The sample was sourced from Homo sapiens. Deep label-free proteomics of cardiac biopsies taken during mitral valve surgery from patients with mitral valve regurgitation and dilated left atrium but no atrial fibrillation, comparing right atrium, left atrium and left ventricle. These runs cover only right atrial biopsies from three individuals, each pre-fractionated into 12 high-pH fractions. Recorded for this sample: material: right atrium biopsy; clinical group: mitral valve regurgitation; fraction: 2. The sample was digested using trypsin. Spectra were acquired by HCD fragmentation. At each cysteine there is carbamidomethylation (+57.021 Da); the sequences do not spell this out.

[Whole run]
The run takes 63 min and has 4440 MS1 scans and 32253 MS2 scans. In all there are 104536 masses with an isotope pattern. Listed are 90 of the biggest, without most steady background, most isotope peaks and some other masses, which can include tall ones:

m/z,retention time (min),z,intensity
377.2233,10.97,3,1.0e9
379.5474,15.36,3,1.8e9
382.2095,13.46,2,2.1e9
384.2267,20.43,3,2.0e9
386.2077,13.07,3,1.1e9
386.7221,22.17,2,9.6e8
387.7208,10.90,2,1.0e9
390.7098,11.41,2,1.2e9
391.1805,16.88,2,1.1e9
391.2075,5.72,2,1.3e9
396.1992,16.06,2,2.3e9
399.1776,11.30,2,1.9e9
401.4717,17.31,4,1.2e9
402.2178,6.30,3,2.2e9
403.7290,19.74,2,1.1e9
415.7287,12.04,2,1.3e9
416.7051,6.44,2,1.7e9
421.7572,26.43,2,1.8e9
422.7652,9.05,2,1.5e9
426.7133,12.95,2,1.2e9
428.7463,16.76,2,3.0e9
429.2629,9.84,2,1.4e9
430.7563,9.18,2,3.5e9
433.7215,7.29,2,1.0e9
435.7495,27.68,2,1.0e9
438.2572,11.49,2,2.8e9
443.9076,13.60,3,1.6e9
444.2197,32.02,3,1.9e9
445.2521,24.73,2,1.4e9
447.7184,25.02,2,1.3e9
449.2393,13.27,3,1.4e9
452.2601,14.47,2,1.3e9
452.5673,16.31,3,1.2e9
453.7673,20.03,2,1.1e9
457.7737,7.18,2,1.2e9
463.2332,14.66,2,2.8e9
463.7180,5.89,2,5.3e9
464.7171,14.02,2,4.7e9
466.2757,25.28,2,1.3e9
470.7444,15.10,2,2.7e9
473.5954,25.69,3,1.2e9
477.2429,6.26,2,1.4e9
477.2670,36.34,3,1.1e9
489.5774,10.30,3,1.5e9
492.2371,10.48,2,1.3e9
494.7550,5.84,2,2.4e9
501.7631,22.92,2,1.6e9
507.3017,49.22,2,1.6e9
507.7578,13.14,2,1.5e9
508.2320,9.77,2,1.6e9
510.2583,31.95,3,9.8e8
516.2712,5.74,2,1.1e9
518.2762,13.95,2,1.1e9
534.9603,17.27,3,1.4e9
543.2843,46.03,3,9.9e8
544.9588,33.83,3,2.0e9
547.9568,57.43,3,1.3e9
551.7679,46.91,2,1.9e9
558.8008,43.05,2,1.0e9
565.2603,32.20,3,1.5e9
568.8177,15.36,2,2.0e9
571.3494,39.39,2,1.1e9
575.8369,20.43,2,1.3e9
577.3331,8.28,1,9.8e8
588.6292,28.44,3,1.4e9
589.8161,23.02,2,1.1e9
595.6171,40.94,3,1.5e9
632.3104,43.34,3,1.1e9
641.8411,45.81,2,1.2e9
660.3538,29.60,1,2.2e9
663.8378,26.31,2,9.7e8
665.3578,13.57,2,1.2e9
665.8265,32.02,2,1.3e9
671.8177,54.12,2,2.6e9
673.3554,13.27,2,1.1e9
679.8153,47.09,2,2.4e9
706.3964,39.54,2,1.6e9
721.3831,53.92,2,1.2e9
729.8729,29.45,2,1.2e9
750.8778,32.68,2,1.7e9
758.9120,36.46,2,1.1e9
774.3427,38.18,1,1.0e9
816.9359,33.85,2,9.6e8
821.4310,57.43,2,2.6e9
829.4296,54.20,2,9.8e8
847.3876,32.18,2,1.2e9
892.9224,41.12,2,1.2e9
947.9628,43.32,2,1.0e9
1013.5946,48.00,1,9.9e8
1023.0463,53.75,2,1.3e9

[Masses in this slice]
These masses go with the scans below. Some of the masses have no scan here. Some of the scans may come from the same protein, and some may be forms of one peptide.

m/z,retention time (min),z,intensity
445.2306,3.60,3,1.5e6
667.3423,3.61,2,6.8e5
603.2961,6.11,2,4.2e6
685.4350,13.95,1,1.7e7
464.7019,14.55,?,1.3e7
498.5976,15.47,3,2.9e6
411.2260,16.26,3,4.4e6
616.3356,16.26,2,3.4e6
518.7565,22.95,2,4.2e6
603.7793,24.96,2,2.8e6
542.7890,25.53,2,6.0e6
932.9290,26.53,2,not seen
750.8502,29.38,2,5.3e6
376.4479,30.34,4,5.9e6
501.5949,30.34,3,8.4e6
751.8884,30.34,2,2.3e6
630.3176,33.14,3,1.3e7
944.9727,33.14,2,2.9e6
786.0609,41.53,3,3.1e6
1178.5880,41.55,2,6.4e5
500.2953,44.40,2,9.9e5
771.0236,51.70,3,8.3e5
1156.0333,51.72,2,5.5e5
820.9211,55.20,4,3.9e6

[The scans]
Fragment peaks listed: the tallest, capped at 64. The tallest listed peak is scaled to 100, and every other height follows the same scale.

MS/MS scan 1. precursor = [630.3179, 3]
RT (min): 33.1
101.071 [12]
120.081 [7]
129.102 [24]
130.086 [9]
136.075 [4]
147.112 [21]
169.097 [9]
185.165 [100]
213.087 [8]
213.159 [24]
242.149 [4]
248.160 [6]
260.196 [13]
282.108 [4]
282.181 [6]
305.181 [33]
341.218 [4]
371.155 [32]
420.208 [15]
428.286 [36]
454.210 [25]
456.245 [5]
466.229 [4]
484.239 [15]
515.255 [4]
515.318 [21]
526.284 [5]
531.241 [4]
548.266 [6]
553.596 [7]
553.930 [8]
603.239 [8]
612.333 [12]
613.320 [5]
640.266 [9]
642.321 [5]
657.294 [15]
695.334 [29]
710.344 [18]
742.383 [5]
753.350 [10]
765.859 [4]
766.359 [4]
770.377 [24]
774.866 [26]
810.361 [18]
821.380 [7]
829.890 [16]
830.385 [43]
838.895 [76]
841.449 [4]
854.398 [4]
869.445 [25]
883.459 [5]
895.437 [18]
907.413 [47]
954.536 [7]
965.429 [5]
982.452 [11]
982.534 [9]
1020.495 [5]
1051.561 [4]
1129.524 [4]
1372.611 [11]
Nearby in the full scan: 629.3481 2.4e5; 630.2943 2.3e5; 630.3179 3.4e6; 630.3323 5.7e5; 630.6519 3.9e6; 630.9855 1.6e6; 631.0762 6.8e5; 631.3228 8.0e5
Best hit: VIQEGRGELPDFQDGTK - confident
From: AH receptor-interacting protein (AIP, O00170)
Marked peaks: 185.165 (a2), 838.895 (y15²⁺), 907.413 (y8), 830.385 (y15-NH3²⁺), 305.181 (y3), 695.334 (y6), 774.866 (y14²⁺), 869.445 (b8), 454.210 (y8²⁺), 213.159 (b2), 129.102 (y1-H2O), 147.112 (y1), 810.361 (y7), 710.344 (y13²⁺), 895.437 (y16²⁺), 829.890 (y15-H2O²⁺), 420.208 (y4), 101.071 (imm Q), 982.534 (b9), 130.086 (y1-NH3), 603.239 (int PDFQD), 213.087 (int PD), 120.081 (imm F), 954.536 (a9), 548.266 (y5), 248.160 (y2), 1020.495 (y9), 341.218 (b3), 766.359 (y14-NH3²⁺), 841.449 (a8), 242.149 (int IQ), 765.859 (y14-H2O²⁺), 531.241 (y5-NH3)

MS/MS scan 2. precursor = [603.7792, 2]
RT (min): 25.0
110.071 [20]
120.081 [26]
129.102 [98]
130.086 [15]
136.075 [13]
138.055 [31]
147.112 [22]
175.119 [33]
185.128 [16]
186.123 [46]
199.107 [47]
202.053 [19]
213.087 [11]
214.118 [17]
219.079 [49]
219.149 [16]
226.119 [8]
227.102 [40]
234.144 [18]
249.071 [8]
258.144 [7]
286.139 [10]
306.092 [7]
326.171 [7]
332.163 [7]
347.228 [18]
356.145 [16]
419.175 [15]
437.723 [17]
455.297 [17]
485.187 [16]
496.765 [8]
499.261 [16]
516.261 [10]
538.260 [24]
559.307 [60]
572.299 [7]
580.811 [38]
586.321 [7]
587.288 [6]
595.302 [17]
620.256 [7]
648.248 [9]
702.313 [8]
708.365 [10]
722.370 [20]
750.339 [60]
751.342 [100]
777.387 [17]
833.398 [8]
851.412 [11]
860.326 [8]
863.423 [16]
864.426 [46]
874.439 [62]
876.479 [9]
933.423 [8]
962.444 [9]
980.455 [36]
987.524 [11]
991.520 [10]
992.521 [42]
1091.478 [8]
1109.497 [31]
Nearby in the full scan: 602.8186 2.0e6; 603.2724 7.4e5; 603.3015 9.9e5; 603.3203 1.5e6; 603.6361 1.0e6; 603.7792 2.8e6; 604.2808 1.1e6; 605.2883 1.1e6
Best hit: unknown
Several fragments fit a peptide of similar m/z: NVKLPDAYER, 2+, precursor 602.82. Ions: 175.119 (y1), 214.118 (b2), 455.297 (b4), 538.260 (y4), 750.339 (y6), 863.423 (y7), 991.520 (y8)

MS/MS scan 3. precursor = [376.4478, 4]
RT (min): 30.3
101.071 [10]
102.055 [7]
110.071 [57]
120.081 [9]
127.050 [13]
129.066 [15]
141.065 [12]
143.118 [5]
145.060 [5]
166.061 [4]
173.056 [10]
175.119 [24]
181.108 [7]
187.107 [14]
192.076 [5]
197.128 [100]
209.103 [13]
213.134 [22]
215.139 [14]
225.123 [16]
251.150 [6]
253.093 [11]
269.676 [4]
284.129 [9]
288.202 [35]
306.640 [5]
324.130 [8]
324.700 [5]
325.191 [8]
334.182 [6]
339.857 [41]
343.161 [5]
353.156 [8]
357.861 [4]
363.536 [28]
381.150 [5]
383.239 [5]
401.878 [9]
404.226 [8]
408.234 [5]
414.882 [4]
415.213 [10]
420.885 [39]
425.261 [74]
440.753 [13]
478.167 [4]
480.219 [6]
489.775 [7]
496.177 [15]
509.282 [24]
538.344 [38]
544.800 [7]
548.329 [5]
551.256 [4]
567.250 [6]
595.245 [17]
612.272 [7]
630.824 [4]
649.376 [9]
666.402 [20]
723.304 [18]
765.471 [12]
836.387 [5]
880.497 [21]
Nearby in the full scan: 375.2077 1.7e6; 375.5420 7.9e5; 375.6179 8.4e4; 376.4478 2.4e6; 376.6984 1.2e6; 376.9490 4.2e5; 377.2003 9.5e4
Best hit: ELGDAHDVQIHLR - confident
From: Coiled-coil domain-containing protein 141 (CCDC141, Q6ZP82)
Marked peaks: 425.261 (y3), 110.071 (imm H), 339.857 (y8³⁺), 420.885 (y11³⁺), 538.344 (y4), 288.202 (y2), 363.536 (y9³⁺), 175.119 (y1), 509.282 (y8²⁺), 213.134 (y3²⁺), 880.497 (y7), 666.402 (y5), 225.123 (b2-H2O), 215.139 (a2), 209.103 (int AH), 440.753 (y7²⁺), 765.471 (y6), 253.093 (int HD), 101.071 (imm Q), 173.056 (int GD), 649.376 (y5-NH3), 401.878 (y10³⁺), 324.130 (int DAH), 325.191 (y5-NH3²⁺), 102.055 (a1), 544.800 (y9²⁺), 181.108 (int AH-CO), 251.150 (int IH), 480.219 (int HDVQ), 383.239 (y6²⁺), 408.234 (y3-NH3), 381.150 (int GDAH), 145.060 (int GD-CO), 343.161 (int DVQ), 269.676 (y4²⁺), 630.824 (y11²⁺)

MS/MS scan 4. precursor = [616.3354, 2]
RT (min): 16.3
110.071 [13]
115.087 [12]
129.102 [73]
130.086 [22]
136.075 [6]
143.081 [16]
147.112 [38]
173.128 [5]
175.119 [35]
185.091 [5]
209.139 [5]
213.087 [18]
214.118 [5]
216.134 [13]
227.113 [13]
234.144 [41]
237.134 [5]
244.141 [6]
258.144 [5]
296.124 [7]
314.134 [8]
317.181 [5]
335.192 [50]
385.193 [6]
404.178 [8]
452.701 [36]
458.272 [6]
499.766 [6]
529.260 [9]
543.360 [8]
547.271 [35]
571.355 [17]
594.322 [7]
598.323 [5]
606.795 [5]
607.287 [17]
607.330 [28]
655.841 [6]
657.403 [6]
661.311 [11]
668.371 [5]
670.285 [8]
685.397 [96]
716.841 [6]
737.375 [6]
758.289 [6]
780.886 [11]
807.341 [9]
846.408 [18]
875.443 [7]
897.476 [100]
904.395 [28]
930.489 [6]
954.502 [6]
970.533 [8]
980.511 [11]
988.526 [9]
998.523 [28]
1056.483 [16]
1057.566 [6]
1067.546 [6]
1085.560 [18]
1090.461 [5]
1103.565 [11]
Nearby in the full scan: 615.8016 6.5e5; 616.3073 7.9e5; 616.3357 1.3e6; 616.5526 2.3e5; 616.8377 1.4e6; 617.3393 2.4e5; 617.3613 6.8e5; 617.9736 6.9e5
Best hit: SRITINPDTSK - confident
From: Immunoglobulin heavy variable 6-1 (IGHV6-1, A0A0B4J1U7)
Marked peaks: 897.476 (b8), 685.397 (b6), 129.102 (y1-H2O), 335.192 (y3), 234.144 (y2), 147.112 (y1), 547.271 (y5), 998.523 (b9), 607.330 (precursor-H2O²⁺), 130.086 (y1-NH3), 1085.560 (b10), 213.087 (int PD), 571.355 (b5), 227.113 (b2-NH3), 216.134 (y2-H2O), 980.511 (b9-H2O), 661.311 (y6), 988.526 (y9), 529.260 (y5-H2O), 314.134 (int PDT), 970.533 (a9), 543.360 (a5), 875.443 (y8), 296.124 (int PDT-H2O), 657.403 (a6), 1057.566 (a10), 1067.546 (b10-H2O), 458.272 (b4), 244.141 (b2), 499.766 (b9²⁺), 317.181 (y3-H2O), 185.091 (int PD-CO), 668.371 (b6-NH3)

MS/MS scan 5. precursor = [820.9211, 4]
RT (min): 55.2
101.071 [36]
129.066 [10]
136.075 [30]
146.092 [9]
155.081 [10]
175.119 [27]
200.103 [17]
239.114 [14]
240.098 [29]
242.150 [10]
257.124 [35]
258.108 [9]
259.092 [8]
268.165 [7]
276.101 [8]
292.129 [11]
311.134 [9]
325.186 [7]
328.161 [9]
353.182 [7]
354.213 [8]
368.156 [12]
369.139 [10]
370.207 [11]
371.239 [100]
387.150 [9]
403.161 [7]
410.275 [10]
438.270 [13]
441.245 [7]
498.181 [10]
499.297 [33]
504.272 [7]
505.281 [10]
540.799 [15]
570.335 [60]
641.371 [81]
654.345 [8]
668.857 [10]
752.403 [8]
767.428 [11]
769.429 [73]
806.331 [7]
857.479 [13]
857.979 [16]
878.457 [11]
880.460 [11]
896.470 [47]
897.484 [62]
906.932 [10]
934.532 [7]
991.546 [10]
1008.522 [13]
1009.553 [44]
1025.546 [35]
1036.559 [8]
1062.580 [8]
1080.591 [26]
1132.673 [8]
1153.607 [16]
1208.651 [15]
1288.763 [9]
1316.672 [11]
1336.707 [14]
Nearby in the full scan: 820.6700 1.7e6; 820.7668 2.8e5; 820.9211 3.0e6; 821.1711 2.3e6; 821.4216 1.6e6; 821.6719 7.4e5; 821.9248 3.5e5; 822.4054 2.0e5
Best hit: GPLGLTDLELAQQLQQEEYQQQQAAQPVR selected as M+1 - confident
From: Ubiquitin carboxyl-terminal hydrolase MINDY-1 (MINDY1, Q8N5J2)
Marked peaks: 371.239 (y3), 641.371 (y6), 769.429 (y7), 897.484 (y8), 570.335 (y5), 896.470 (b9), 1009.553 (b10), 101.071 (imm Q), 1025.546 (y9), 257.124 (int QQ), 499.297 (y4), 136.075 (imm Y), 240.098 (int QE-H2O), 175.119 (y1), 1080.591 (b11), 200.103 (int AQ), 1153.607 (y10), 1208.651 (b12), 1336.707 (b13), 1008.522 (y9-NH3), 438.270 (b5), 878.457 (b9-H2O), 1316.672 (y11), 292.129 (int YQ), 880.460 (y8-NH3), 767.428 (b8), 370.207 (int QQL), 410.275 (a5), 369.139 (int QEE-H2O), 155.081 (b2), 906.932 (y15-H2O²⁺), 991.546 (b10-H2O), 242.150 (int QL), 328.161 (int AQQ), 258.108 (int QE), 387.150 (int QEE), 654.345 (b7), 1062.580 (b11-H2O), 354.213 (y3-NH3), 259.092 (int EE), 752.403 (y7-NH3), 441.245 (int LAQQ), 325.186 (b4), 268.165 (b3)

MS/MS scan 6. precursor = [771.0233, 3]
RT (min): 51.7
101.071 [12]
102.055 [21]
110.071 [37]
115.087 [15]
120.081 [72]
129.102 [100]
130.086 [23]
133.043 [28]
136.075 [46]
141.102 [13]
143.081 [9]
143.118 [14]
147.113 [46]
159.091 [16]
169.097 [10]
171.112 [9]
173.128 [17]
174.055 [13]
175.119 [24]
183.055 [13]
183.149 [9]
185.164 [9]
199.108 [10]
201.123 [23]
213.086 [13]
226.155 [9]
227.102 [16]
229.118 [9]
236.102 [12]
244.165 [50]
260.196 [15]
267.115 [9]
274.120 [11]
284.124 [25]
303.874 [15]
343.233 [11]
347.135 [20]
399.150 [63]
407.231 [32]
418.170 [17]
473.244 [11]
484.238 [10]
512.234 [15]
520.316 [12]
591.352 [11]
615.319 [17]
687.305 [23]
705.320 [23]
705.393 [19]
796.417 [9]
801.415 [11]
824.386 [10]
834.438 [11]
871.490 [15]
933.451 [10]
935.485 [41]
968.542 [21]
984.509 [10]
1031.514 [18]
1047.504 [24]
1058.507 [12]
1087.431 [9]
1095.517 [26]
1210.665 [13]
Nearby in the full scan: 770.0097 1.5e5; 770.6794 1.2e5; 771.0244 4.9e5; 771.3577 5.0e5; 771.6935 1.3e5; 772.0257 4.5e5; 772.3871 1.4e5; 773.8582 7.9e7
Best hit: W(+31.99)QASSLPADDLCTENAIM(+15.99)LK - probable
From: Cytoplasmic dynein 1 heavy chain 1 (DYNC1H1, Q14204)
Marked peaks: 129.102 (y1-H2O), 399.150 (int PADD), 147.113 (y1), 935.485 (y8), 407.231 (y3), 133.043 (imm C(cam)), 1095.517 (y9), 284.124 (int PAD), 705.320 (b6), 130.086 (y1-NH3), 687.305 (b6-H2O), 102.055 (imm E), 347.135 (b2), 705.393 (y6), 1031.514 (y9-CH4SO), 418.170 (b3), 159.091 (imm W), 512.234 (int PADDL), 871.490 (y8-CH4SO), 260.196 (y2), 520.316 (y4), 101.071 (imm Q), 591.352 (y5), 834.438 (y7), 343.233 (y3-CH4SO)

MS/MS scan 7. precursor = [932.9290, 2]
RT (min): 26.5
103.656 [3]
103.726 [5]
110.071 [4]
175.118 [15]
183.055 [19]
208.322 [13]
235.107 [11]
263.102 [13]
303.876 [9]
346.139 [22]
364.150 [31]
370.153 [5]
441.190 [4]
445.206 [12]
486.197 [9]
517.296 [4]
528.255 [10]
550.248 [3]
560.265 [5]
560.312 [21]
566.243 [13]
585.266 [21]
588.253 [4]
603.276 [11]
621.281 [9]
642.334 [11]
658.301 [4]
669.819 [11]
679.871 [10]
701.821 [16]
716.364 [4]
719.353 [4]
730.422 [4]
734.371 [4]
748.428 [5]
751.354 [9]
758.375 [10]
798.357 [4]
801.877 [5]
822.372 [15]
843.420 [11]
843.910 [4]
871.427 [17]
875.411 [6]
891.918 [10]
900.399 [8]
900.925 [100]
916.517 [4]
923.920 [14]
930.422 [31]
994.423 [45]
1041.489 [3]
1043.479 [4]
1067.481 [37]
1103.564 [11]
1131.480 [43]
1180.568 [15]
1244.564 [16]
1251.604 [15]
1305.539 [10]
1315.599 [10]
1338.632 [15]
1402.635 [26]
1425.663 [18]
Best hit: DFTVSALHGDM(+15.99)DQKER - confident
From: Eukaryotic initiation factor 4A-II (EIF4A2, Q14240)
Marked peaks: 900.925 (precursor-CH4SO²⁺), 994.423 (y8), 1131.480 (y9), 1067.481 (y9-CH4SO), 930.422 (y8-CH4SO), 364.150 (b3), 1402.635 (y12), 346.139 (b3-H2O), 560.312 (y4), 871.427 (b8), 1244.564 (y10), 701.821 (y12²⁺), 175.118 (y1), 822.372 (y6), 1180.568 (y10-CH4SO), 1251.604 (y11-CH4SO), 1338.632 (y12-CH4SO), 923.920 (precursor-H2O²⁺), 263.102 (b2), 566.243 (y9²⁺), 445.206 (b4-H2O), 603.276 (b6-H2O), 235.107 (a2), 669.819 (y12-CH4SO²⁺), 1305.539 (b12), 758.375 (y6-CH4SO), 1315.599 (y11), 751.354 (y13²⁺), 621.281 (b6), 875.411 (y15²⁺), 801.877 (y14²⁺), 658.301 (y11²⁺), 1043.479 (b10), 719.353 (y13-CH4SO²⁺), 734.371 (b7), 110.071 (imm H), 716.364 (b7-H2O), 550.248 (b5)

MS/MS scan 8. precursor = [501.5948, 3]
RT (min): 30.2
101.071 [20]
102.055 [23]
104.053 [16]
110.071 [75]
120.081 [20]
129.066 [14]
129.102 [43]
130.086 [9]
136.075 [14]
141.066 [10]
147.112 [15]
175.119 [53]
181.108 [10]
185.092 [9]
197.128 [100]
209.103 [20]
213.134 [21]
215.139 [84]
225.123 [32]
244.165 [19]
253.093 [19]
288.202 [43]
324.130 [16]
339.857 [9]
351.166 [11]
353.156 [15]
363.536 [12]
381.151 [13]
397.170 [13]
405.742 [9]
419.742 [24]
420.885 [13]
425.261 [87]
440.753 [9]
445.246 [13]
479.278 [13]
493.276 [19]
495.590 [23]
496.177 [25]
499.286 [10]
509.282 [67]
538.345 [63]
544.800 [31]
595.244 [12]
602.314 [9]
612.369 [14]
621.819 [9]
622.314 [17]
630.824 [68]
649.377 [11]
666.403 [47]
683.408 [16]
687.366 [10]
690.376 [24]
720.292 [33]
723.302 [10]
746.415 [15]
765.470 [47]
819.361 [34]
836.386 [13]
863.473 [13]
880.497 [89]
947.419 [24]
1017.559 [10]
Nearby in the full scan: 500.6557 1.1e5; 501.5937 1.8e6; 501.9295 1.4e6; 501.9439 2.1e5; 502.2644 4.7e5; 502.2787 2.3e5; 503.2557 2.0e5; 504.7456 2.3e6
The same neutral mass as scan 3, in a different charge state and at about the same time. Recurring here: that scan's y5, y6, y7, y7²⁺, y8²⁺, y9²⁺, y11²⁺ and y11³⁺.
Best hit: ELGDAHDVQIHLR - confident
From: Coiled-coil domain-containing protein 141 (CCDC141, Q6ZP82)
Marked peaks: 880.497 (y7), 425.261 (y3), 215.139 (a2), 110.071 (imm H), 630.824 (y11²⁺), 509.282 (y8²⁺), 538.345 (y4), 175.119 (y1), 666.403 (y5), 765.470 (y6), 288.202 (y2), 819.361 (b8-H2O), 720.292 (b7-H2O), 225.123 (b2-H2O), 544.800 (y9²⁺), 947.419 (b9-H2O), 102.055 (a1), 495.590 (precursor-H2O³⁺), 213.134 (y3²⁺), 209.103 (int AH), 101.071 (imm Q), 253.093 (int HD), 622.314 (y11-NH3²⁺), 324.130 (int DAH), 381.151 (int GDAH), 397.170 (b4-H2O), 863.473 (y7-NH3), 420.885 (y11³⁺), 649.377 (y5-NH3), 687.366 (y12²⁺), 181.108 (int AH-CO), 1017.559 (y8), 440.753 (y7²⁺), 621.819 (y11-H2O²⁺), 602.314 (y10²⁺)
Probable co-eluting peptide: KAEIGIAMGSGTAVAK, 3+, precursor 501.94. Ions: 147.112 (y1), 499.286 (b5), 612.369 (b6), 683.408 (b7), 690.376 (y8)

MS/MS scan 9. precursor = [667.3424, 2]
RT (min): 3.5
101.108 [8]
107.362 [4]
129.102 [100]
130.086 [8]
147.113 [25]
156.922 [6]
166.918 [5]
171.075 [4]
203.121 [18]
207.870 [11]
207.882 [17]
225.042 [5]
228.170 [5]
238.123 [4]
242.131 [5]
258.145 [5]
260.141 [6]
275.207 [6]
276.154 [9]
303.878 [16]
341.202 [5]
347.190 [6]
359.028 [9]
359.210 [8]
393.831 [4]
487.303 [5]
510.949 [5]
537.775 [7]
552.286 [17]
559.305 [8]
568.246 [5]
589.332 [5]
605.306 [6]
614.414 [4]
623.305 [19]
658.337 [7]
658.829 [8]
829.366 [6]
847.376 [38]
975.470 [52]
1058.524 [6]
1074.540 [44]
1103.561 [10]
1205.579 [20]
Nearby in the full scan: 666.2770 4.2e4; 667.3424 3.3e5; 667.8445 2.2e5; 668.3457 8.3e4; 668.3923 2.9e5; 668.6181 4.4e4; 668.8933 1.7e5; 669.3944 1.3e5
Best hit: KMVKDQQEAEK - confident
From: Cytoplasmic dynein 1 heavy chain 1 (DYNC1H1, Q14204)
Marked peaks: 129.102 (y1-H2O), 975.470 (y8), 1074.540 (y9), 847.376 (y7), 147.113 (y1), 1205.579 (y10), 276.154 (y2), 130.086 (y1-NH3), 359.210 (b3), 101.108 (a1), 658.829 (precursor-NH3²⁺), 537.775 (y9²⁺), 658.337 (precursor-H2O²⁺), 829.366 (y7-H2O), 260.141 (b2), 1058.524 (b9), 347.190 (y3), 487.303 (b4), 341.202 (b3-H2O), 242.131 (b2-H2O), 258.145 (y2-H2O), 228.170 (int VK)

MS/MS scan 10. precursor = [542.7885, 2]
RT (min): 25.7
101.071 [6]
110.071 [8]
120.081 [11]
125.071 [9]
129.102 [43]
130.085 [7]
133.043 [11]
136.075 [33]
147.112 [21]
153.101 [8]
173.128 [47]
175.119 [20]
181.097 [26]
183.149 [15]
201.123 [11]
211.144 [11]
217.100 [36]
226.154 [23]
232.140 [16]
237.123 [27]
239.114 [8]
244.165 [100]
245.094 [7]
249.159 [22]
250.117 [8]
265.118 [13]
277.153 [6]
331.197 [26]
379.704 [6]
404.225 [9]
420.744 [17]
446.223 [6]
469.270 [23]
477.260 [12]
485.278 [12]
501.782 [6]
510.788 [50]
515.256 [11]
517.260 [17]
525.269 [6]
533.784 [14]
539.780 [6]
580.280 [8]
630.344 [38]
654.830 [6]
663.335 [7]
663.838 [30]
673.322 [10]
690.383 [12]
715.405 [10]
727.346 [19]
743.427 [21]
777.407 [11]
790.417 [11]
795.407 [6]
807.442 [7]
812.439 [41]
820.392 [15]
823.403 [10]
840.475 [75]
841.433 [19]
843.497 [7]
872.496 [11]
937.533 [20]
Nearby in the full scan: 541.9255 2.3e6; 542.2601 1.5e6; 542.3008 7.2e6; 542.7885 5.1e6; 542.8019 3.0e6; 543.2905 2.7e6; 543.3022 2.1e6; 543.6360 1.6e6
Best hit: M(+15.99)PPLIADSPK - confident
From: 5'-AMP-activated protein kinase catalytic subunit alpha-2 (PRKAA2, P54646)
Marked peaks: 244.165 (y2), 840.475 (y8), 510.788 (precursor-CH4SO²⁺), 129.102 (y1-H2O), 630.344 (y6), 217.100 (a2), 181.097 (b2-CH4SO), 331.197 (y3), 226.154 (y2-H2O), 469.270 (y9²⁺), 147.112 (y1), 743.427 (y7), 937.533 (y9), 517.260 (y5), 420.744 (y8²⁺), 533.784 (precursor-H2O²⁺), 690.383 (b7-CH4SO), 777.407 (b8-CH4SO), 823.403 (b8-H2O), 130.085 (y1-NH3), 245.094 (b2), 446.223 (y4)

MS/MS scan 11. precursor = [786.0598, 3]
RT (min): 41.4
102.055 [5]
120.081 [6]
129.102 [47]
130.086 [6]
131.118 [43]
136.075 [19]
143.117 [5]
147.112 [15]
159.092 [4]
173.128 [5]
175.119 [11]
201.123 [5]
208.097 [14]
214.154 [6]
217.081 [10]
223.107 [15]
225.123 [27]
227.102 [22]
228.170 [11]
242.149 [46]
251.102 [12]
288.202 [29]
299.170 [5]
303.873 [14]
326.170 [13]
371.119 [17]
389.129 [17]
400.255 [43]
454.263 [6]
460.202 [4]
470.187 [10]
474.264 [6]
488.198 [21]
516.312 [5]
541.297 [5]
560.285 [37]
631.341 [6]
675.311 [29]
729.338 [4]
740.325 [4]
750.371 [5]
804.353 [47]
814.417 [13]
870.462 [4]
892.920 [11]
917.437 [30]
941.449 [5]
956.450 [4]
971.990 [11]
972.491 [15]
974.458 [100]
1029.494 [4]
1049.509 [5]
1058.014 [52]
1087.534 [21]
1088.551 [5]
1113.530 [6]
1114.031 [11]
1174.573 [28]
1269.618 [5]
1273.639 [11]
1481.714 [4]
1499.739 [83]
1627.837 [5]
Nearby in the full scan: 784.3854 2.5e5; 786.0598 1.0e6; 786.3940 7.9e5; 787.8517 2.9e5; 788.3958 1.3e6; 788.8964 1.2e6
Best hit: LQGDSEVKPEVSLGLEDCPGVK - confident
From: Armadillo repeat-containing X-linked protein 1 (ARMCX1, Q9P291)
Marked peaks: 974.458 (y9), 1499.739 (y14), 1058.014 (y20²⁺), 129.102 (y1-H2O), 804.353 (y7), 242.149 (b2), 400.255 (y4), 560.285 (y5), 917.437 (y8), 675.311 (y6), 1174.573 (y11), 225.123 (b2-NH3), 227.102 (int PE), 1087.534 (y10), 389.129 (int GDSE), 147.112 (y1), 972.491 (y18²⁺ isotope), 326.170 (int PEV), 814.417 (y15²⁺), 1273.639 (y12), 228.170 (y2-H2O), 1114.031 (y21-NH3²⁺ isotope), 971.990 (y18²⁺), 217.081 (int SE), 130.086 (y1-NH3), 1113.530 (y21-NH3²⁺), 454.263 (int EVKP), 214.154 (a2), 102.055 (imm E), 299.170 (b3), 1049.509 (y20-NH3²⁺), 750.371 (y14²⁺), 1269.618 (b12), 201.123 (int SL), 1627.837 (y15), 173.128 (int SL-CO), 1481.714 (y14-H2O), 956.450 (y9-H2O), 1029.494 (y19²⁺), 729.338 (b7)

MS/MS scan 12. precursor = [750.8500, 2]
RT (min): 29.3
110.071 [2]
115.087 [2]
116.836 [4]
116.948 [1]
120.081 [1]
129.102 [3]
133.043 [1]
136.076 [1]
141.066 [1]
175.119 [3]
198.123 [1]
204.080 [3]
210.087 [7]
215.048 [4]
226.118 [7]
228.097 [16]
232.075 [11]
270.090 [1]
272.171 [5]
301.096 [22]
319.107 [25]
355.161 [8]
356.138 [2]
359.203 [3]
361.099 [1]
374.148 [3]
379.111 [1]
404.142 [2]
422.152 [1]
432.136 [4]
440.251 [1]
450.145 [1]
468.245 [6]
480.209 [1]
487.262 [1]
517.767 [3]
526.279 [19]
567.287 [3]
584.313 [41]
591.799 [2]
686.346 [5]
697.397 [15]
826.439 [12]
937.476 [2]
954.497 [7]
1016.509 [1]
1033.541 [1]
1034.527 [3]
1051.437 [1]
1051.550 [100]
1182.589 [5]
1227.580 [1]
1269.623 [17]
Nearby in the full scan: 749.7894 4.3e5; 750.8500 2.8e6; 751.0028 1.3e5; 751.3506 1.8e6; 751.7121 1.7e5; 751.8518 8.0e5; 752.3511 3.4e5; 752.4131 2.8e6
Best hit: ACSMPQELPQSPR - confident
From: Ubiquitin carboxyl-terminal hydrolase MINDY-1 (MINDY1, Q8N5J2)
Marked peaks: 1051.550 (y9), 584.313 (y5), 319.107 (b3), 301.096 (b3-H2O), 526.279 (y9²⁺), 1269.623 (y11), 697.397 (y6), 826.439 (y7), 232.075 (b2), 355.161 (int PQE), 226.118 (int PQ), 954.497 (y8), 468.245 (int PQEL), 1182.589 (y10), 272.171 (y2), 432.136 (b4-H2O), 359.203 (y3), 517.767 (y9-NH3²⁺), 204.080 (a2), 567.287 (y5-NH3), 175.119 (y1), 1034.527 (y9-NH3), 937.476 (y8-NH3), 591.799 (y10²⁺), 133.043 (imm C(cam)), 198.123 (int PQ-CO), 361.099 (int CSM-H2O), 450.145 (b4), 487.262 (y4), 1033.541 (y9-H2O), 422.152 (a4), 379.111 (int CSM)

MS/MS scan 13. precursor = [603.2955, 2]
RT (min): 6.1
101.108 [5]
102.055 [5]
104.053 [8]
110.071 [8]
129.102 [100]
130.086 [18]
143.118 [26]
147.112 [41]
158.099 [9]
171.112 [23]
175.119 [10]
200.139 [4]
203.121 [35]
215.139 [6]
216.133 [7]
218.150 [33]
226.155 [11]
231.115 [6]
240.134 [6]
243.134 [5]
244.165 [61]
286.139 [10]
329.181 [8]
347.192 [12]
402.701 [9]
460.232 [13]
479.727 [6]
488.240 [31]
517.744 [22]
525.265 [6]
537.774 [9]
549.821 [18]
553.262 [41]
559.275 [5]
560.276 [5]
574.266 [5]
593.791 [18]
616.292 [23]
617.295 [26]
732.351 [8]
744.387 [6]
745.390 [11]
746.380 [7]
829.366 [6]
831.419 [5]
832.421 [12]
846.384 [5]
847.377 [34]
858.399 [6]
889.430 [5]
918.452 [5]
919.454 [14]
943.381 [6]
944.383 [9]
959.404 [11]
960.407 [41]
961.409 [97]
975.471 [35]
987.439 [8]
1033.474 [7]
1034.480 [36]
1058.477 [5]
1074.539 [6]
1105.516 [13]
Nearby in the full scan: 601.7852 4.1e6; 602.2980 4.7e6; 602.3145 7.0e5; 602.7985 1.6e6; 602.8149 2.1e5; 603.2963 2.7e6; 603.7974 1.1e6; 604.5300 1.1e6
Compared with scan 9, the neutral mass is about 128.09 Da lighter. Shared peaks include scan 9's y1, y3, y7, y8, y9 and y9²⁺. Shifted by that mass: scan 9's b3 to 231.115 (b2 here).
Best hit: MVKDQQEAEK - probable; else MVKDQQEEAK - unlikely
These differ by one swap of neighbours.
From: Cytoplasmic dynein 1 heavy chain 1 (DYNC1H1, Q14204)
Marked peaks (best match): 129.102 (y1-H2O), 147.112 (y1), 975.471 (y8), 203.121 (a2), 847.377 (y7), 488.240 (y8²⁺), 130.086 (y1-NH3), 347.192 (y3), 537.774 (y9²⁺), 732.351 (y6), 329.181 (y3-H2O), 104.053 (imm M), 231.115 (b2), 479.727 (y8-NH3²⁺), 1074.539 (y9), 829.366 (y7-H2O), 101.108 (imm K), 102.055 (imm E)

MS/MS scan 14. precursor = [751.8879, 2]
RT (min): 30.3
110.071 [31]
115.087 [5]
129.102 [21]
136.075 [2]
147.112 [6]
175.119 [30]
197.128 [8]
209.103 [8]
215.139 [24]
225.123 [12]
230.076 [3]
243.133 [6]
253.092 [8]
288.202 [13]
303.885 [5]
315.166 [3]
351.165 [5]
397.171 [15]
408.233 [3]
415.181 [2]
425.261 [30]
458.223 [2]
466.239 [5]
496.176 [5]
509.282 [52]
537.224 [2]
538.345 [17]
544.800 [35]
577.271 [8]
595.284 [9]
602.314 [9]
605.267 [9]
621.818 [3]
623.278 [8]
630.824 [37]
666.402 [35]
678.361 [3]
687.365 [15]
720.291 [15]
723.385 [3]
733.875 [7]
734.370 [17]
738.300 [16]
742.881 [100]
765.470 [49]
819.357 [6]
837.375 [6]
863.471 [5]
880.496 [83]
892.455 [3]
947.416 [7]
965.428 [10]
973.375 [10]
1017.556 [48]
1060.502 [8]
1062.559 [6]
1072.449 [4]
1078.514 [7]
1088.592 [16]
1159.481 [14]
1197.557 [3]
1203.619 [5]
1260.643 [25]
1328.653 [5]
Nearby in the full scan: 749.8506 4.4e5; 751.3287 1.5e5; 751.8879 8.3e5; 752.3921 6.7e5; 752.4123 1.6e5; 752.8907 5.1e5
Same neutral mass as scan 3, in a different charge state and at about the same time. The peaks in common include scan 3's y3, y4, y5, y6, y7, y8²⁺, y9²⁺ and y11²⁺.
Best hit: ELGDAHDVQIHLR - confident
From: Coiled-coil domain-containing protein 141 (CCDC141, Q6ZP82)
Marked peaks: 742.881 (precursor-H2O²⁺), 880.496 (y7), 509.282 (y8²⁺), 765.470 (y6), 1017.556 (y8), 630.824 (y11²⁺), 666.402 (y5), 544.800 (y9²⁺), 110.071 (imm H), 425.261 (y3), 175.119 (y1), 1260.643 (y11), 215.139 (a2), 538.345 (y4), 1088.592 (y9), 738.300 (b7), 720.291 (b7-H2O), 687.365 (y12²⁺), 397.171 (b4-H2O), 288.202 (y2), 225.123 (b2-H2O), 965.428 (b9), 605.267 (b6-H2O), 595.284 (a6), 602.314 (y10²⁺), 623.278 (b6), 1060.502 (b10-H2O), 209.103 (int AH), 253.092 (int HD), 947.416 (b9-H2O), 1078.514 (b10), 243.133 (b2), 837.375 (b8), 819.357 (b8-H2O), 863.471 (y7-NH3), 1203.619 (y10), 1328.653 (b12), 621.818 (y11-H2O²⁺), 408.233 (y3-NH3), 678.361 (y12-H2O²⁺), 1197.557 (b11-H2O), 415.181 (b4)

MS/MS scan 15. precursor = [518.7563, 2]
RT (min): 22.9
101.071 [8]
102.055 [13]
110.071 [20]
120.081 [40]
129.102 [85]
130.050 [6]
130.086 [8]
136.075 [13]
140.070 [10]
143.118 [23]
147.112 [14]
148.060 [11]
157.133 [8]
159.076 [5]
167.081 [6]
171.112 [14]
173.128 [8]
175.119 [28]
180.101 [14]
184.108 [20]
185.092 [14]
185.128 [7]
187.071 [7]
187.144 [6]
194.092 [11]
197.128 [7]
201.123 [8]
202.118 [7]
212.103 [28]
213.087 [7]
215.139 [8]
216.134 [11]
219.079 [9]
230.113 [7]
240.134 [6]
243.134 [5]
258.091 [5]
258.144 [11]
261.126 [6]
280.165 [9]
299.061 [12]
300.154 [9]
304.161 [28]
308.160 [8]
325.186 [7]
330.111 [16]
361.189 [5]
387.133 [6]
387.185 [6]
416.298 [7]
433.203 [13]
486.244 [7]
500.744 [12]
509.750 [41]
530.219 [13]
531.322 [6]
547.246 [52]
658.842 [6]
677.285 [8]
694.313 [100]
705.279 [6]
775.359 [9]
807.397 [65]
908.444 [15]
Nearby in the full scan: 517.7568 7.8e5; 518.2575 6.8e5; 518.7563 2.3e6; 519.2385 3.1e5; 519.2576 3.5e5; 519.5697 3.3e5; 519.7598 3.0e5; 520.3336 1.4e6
Best hit: QTIFNEER - confident
From: Coiled-coil domain-containing protein 141 (CCDC141, Q6ZP82)
Marked peaks: 694.313 (y5), 807.397 (y6), 547.246 (y4), 509.750 (precursor-H2O²⁺), 120.081 (imm F), 175.119 (y1), 304.161 (y2), 212.103 (b2-H2O), 908.444 (y7), 433.203 (y3), 530.219 (y4-NH3), 102.055 (imm E), 215.139 (int TI), 677.285 (y5-NH3), 101.071 (a1), 197.128 (int TI-H2O), 230.113 (b2), 325.186 (b3-H2O), 213.087 (b2-NH3), 202.118 (a2), 187.144 (int TI-CO)

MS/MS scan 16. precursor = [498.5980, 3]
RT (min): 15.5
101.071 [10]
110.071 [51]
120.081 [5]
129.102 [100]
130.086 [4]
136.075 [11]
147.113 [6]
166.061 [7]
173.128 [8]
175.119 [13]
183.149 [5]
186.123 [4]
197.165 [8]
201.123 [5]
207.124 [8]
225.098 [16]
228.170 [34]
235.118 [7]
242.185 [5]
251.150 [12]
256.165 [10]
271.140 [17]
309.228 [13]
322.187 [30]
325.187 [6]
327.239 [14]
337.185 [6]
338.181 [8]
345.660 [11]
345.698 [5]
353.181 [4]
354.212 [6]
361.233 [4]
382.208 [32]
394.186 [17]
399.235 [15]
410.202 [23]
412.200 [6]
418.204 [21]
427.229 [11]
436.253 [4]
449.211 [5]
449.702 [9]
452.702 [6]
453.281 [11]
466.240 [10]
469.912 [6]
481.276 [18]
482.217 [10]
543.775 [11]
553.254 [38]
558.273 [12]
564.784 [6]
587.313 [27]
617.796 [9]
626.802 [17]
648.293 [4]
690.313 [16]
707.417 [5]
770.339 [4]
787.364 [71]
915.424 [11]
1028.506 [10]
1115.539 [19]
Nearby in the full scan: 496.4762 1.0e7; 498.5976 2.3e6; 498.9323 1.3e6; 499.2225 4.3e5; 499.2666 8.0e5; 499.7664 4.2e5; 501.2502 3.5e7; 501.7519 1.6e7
Best hit: KLHSLQPHACFR - confident
From: Cytoplasmic dynein 1 heavy chain 1 (DYNC1H1, Q14204)
Marked peaks: 787.364 (y6), 110.071 (imm H), 553.254 (y4), 322.187 (y2), 418.204 (y10³⁺), 1115.539 (y9), 626.802 (y10²⁺), 394.186 (y6²⁺), 225.098 (int HS), 690.313 (y5), 175.119 (y1), 251.150 (int LH), 558.273 (y9²⁺), 345.660 (y5²⁺), 915.424 (y7), 1028.506 (y8), 466.240 (int HSLQ), 482.217 (y3), 101.071 (imm Q), 617.796 (y10-H2O²⁺), 449.702 (y7-NH3²⁺), 338.181 (int LHS), 207.124 (int PH-CO), 173.128 (int SL-CO), 235.118 (int PH), 354.212 (b6²⁺), 242.185 (b2), 201.123 (int SL), 120.081 (imm F), 345.698 (b6-NH3²⁺), 707.417 (b6), 361.233 (b3-H2O), 770.339 (y6-NH3)

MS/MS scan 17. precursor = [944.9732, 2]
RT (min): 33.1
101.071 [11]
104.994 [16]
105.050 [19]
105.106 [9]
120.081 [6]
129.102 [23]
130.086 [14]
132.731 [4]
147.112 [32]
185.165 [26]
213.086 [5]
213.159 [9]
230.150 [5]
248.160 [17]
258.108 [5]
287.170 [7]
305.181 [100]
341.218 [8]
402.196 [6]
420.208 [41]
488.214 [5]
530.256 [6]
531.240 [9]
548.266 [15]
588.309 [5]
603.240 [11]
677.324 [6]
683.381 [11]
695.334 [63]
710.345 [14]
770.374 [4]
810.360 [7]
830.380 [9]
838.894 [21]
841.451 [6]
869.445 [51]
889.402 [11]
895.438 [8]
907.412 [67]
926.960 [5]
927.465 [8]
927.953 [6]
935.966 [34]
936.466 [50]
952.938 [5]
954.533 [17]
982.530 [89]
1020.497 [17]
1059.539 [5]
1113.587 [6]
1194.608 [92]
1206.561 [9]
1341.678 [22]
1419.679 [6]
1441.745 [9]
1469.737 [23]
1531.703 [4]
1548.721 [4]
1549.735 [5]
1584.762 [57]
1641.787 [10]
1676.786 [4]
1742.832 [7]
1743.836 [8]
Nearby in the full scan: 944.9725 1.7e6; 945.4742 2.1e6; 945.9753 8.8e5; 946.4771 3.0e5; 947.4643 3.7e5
Same neutral mass as scan 1, in a different charge state and at about the same time. Recurring here: that scan's y5, y6, y7, y8, y9, y13²⁺, y15²⁺ and y16²⁺.
Best hit: VIQEGRGELPDFQDGTK - confident
From: AH receptor-interacting protein (AIP, O00170)
Marked peaks: 305.181 (y3), 1194.608 (b11), 982.530 (b9), 907.412 (y8), 695.334 (y6), 1584.762 (b14), 869.445 (b8), 936.466 (precursor-NH3²⁺), 420.208 (y4), 935.966 (precursor-H2O²⁺), 147.112 (y1), 185.165 (a2), 129.102 (y1-H2O), 1469.737 (b13), 1341.678 (b12), 838.894 (y15²⁺), 248.160 (y2), 954.533 (a9), 1020.497 (y9), 548.266 (y5), 710.345 (y13²⁺), 130.086 (y1-NH3), 101.071 (imm Q), 683.381 (b6), 603.240 (int PDFQD), 889.402 (y8-H2O), 1641.787 (b15), 1206.561 (y11), 213.159 (b2), 1441.745 (a13), 531.240 (y5-NH3), 830.380 (y15-NH3²⁺), 1743.836 (b16 isotope), 341.218 (b3), 895.438 (y16²⁺), 287.170 (y3-H2O), 810.360 (y7), 1742.832 (b16), 120.081 (imm F), 530.256 (y5-H2O), 1419.679 (y13), 402.196 (y4-H2O), 677.324 (y6-H2O), 841.451 (a8), 213.086 (int PD), 488.214 (int PDFQ), 258.108 (int QE), 1549.735 (y14 isotope), 230.150 (y2-H2O), 1676.786 (y15), 1548.721 (y14), 1531.703 (y14-NH3)

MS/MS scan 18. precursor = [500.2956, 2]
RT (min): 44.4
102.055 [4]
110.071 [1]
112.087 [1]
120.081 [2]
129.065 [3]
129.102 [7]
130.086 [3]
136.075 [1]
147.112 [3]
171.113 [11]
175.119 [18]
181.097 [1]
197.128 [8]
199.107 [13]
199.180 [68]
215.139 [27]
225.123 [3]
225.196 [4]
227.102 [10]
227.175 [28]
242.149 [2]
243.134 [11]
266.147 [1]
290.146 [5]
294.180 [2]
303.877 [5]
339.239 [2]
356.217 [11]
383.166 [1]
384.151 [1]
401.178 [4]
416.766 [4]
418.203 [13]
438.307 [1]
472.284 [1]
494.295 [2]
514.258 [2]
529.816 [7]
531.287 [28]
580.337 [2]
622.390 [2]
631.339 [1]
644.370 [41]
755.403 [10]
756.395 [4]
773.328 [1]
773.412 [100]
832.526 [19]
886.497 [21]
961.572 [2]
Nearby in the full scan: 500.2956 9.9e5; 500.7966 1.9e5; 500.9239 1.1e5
Best hit: LLELLQDR - confident
From: Coiled-coil domain-containing protein 141 (CCDC141, Q6ZP82)
Marked peaks: 773.412 (y6), 199.180 (a2), 644.370 (y5), 227.175 (b2), 531.287 (y4), 215.139 (int LE-CO), 886.497 (y7), 175.119 (y1), 418.203 (y3), 243.134 (int LE), 356.217 (b3), 755.403 (y6-H2O), 290.146 (y2), 401.178 (y3-NH3), 102.055 (imm E), 225.123 (int LE-H2O), 242.149 (int LQ), 514.258 (y4-NH3), 266.147 (y4²⁺), 112.087 (imm R-NH3)

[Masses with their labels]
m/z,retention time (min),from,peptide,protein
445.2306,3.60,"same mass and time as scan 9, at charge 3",KMVKDQQEAEK,DYNC1H1
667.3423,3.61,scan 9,KMVKDQQEAEK,DYNC1H1
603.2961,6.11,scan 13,MVKDQQEAEK,DYNC1H1
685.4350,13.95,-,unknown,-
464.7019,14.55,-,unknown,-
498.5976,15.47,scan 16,KLHSLQPHACFR,DYNC1H1
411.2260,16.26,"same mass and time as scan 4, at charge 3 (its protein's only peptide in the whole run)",SRITINPDTSK,IGHV6-1 (rests on one peptide)
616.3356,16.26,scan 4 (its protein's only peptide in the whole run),SRITINPDTSK,IGHV6-1 (rests on one peptide)
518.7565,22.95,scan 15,QTIFNEER,CCDC141
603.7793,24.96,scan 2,unknown,-
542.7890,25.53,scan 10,M(+15.99)PPLIADSPK,PRKAA2
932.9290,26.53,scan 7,DFTVSALHGDM(+15.99)DQKER,EIF4A2
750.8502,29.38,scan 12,ACSMPQELPQSPR,MINDY1
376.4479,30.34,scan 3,ELGDAHDVQIHLR,CCDC141
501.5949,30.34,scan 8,ELGDAHDVQIHLR,CCDC141
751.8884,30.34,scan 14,ELGDAHDVQIHLR,CCDC141
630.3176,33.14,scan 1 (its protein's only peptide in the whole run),VIQEGRGELPDFQDGTK,AIP (rests on one peptide)
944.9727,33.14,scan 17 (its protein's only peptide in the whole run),VIQEGRGELPDFQDGTK,AIP (rests on one peptide)
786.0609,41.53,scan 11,LQGDSEVKPEVSLGLEDCPGVK,ARMCX1
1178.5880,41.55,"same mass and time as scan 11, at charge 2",LQGDSEVKPEVSLGLEDCPGVK,ARMCX1
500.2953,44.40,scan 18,LLELLQDR,CCDC141
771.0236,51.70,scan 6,W(+31.99)QASSLPADDLCTENAIM(+15.99)LK,DYNC1H1
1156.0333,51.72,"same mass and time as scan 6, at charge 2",W(+31.99)QASSLPADDLCTENAIM(+15.99)LK,DYNC1H1
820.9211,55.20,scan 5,GPLGLTDLELAQQLQQEEYQQQQAAQPVR selected as M+1,MINDY1

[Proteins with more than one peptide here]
- Scans 3, 8, 14, 15 and 18: 3 peptides of Coiled-coil domain-containing protein 141 (CCDC141, Q6ZP82). These scans cover residues 223-230, 816-828 and 1149-1156 of its 1530 residues.
- Scans 5 and 12: 2 peptides of Ubiquitin carboxyl-terminal hydrolase MINDY-1 (MINDY1, Q8N5J2). These scans cover residues 93-105 and 406-434 of its 469 residues.
- Scans 6, 9, 13 and 16: 4 peptides of Cytoplasmic dynein 1 heavy chain 1 (DYNC1H1, Q14204). These scans cover residues 3242-3252, 3562-3581 and 4112-4123 of its 4646 residues.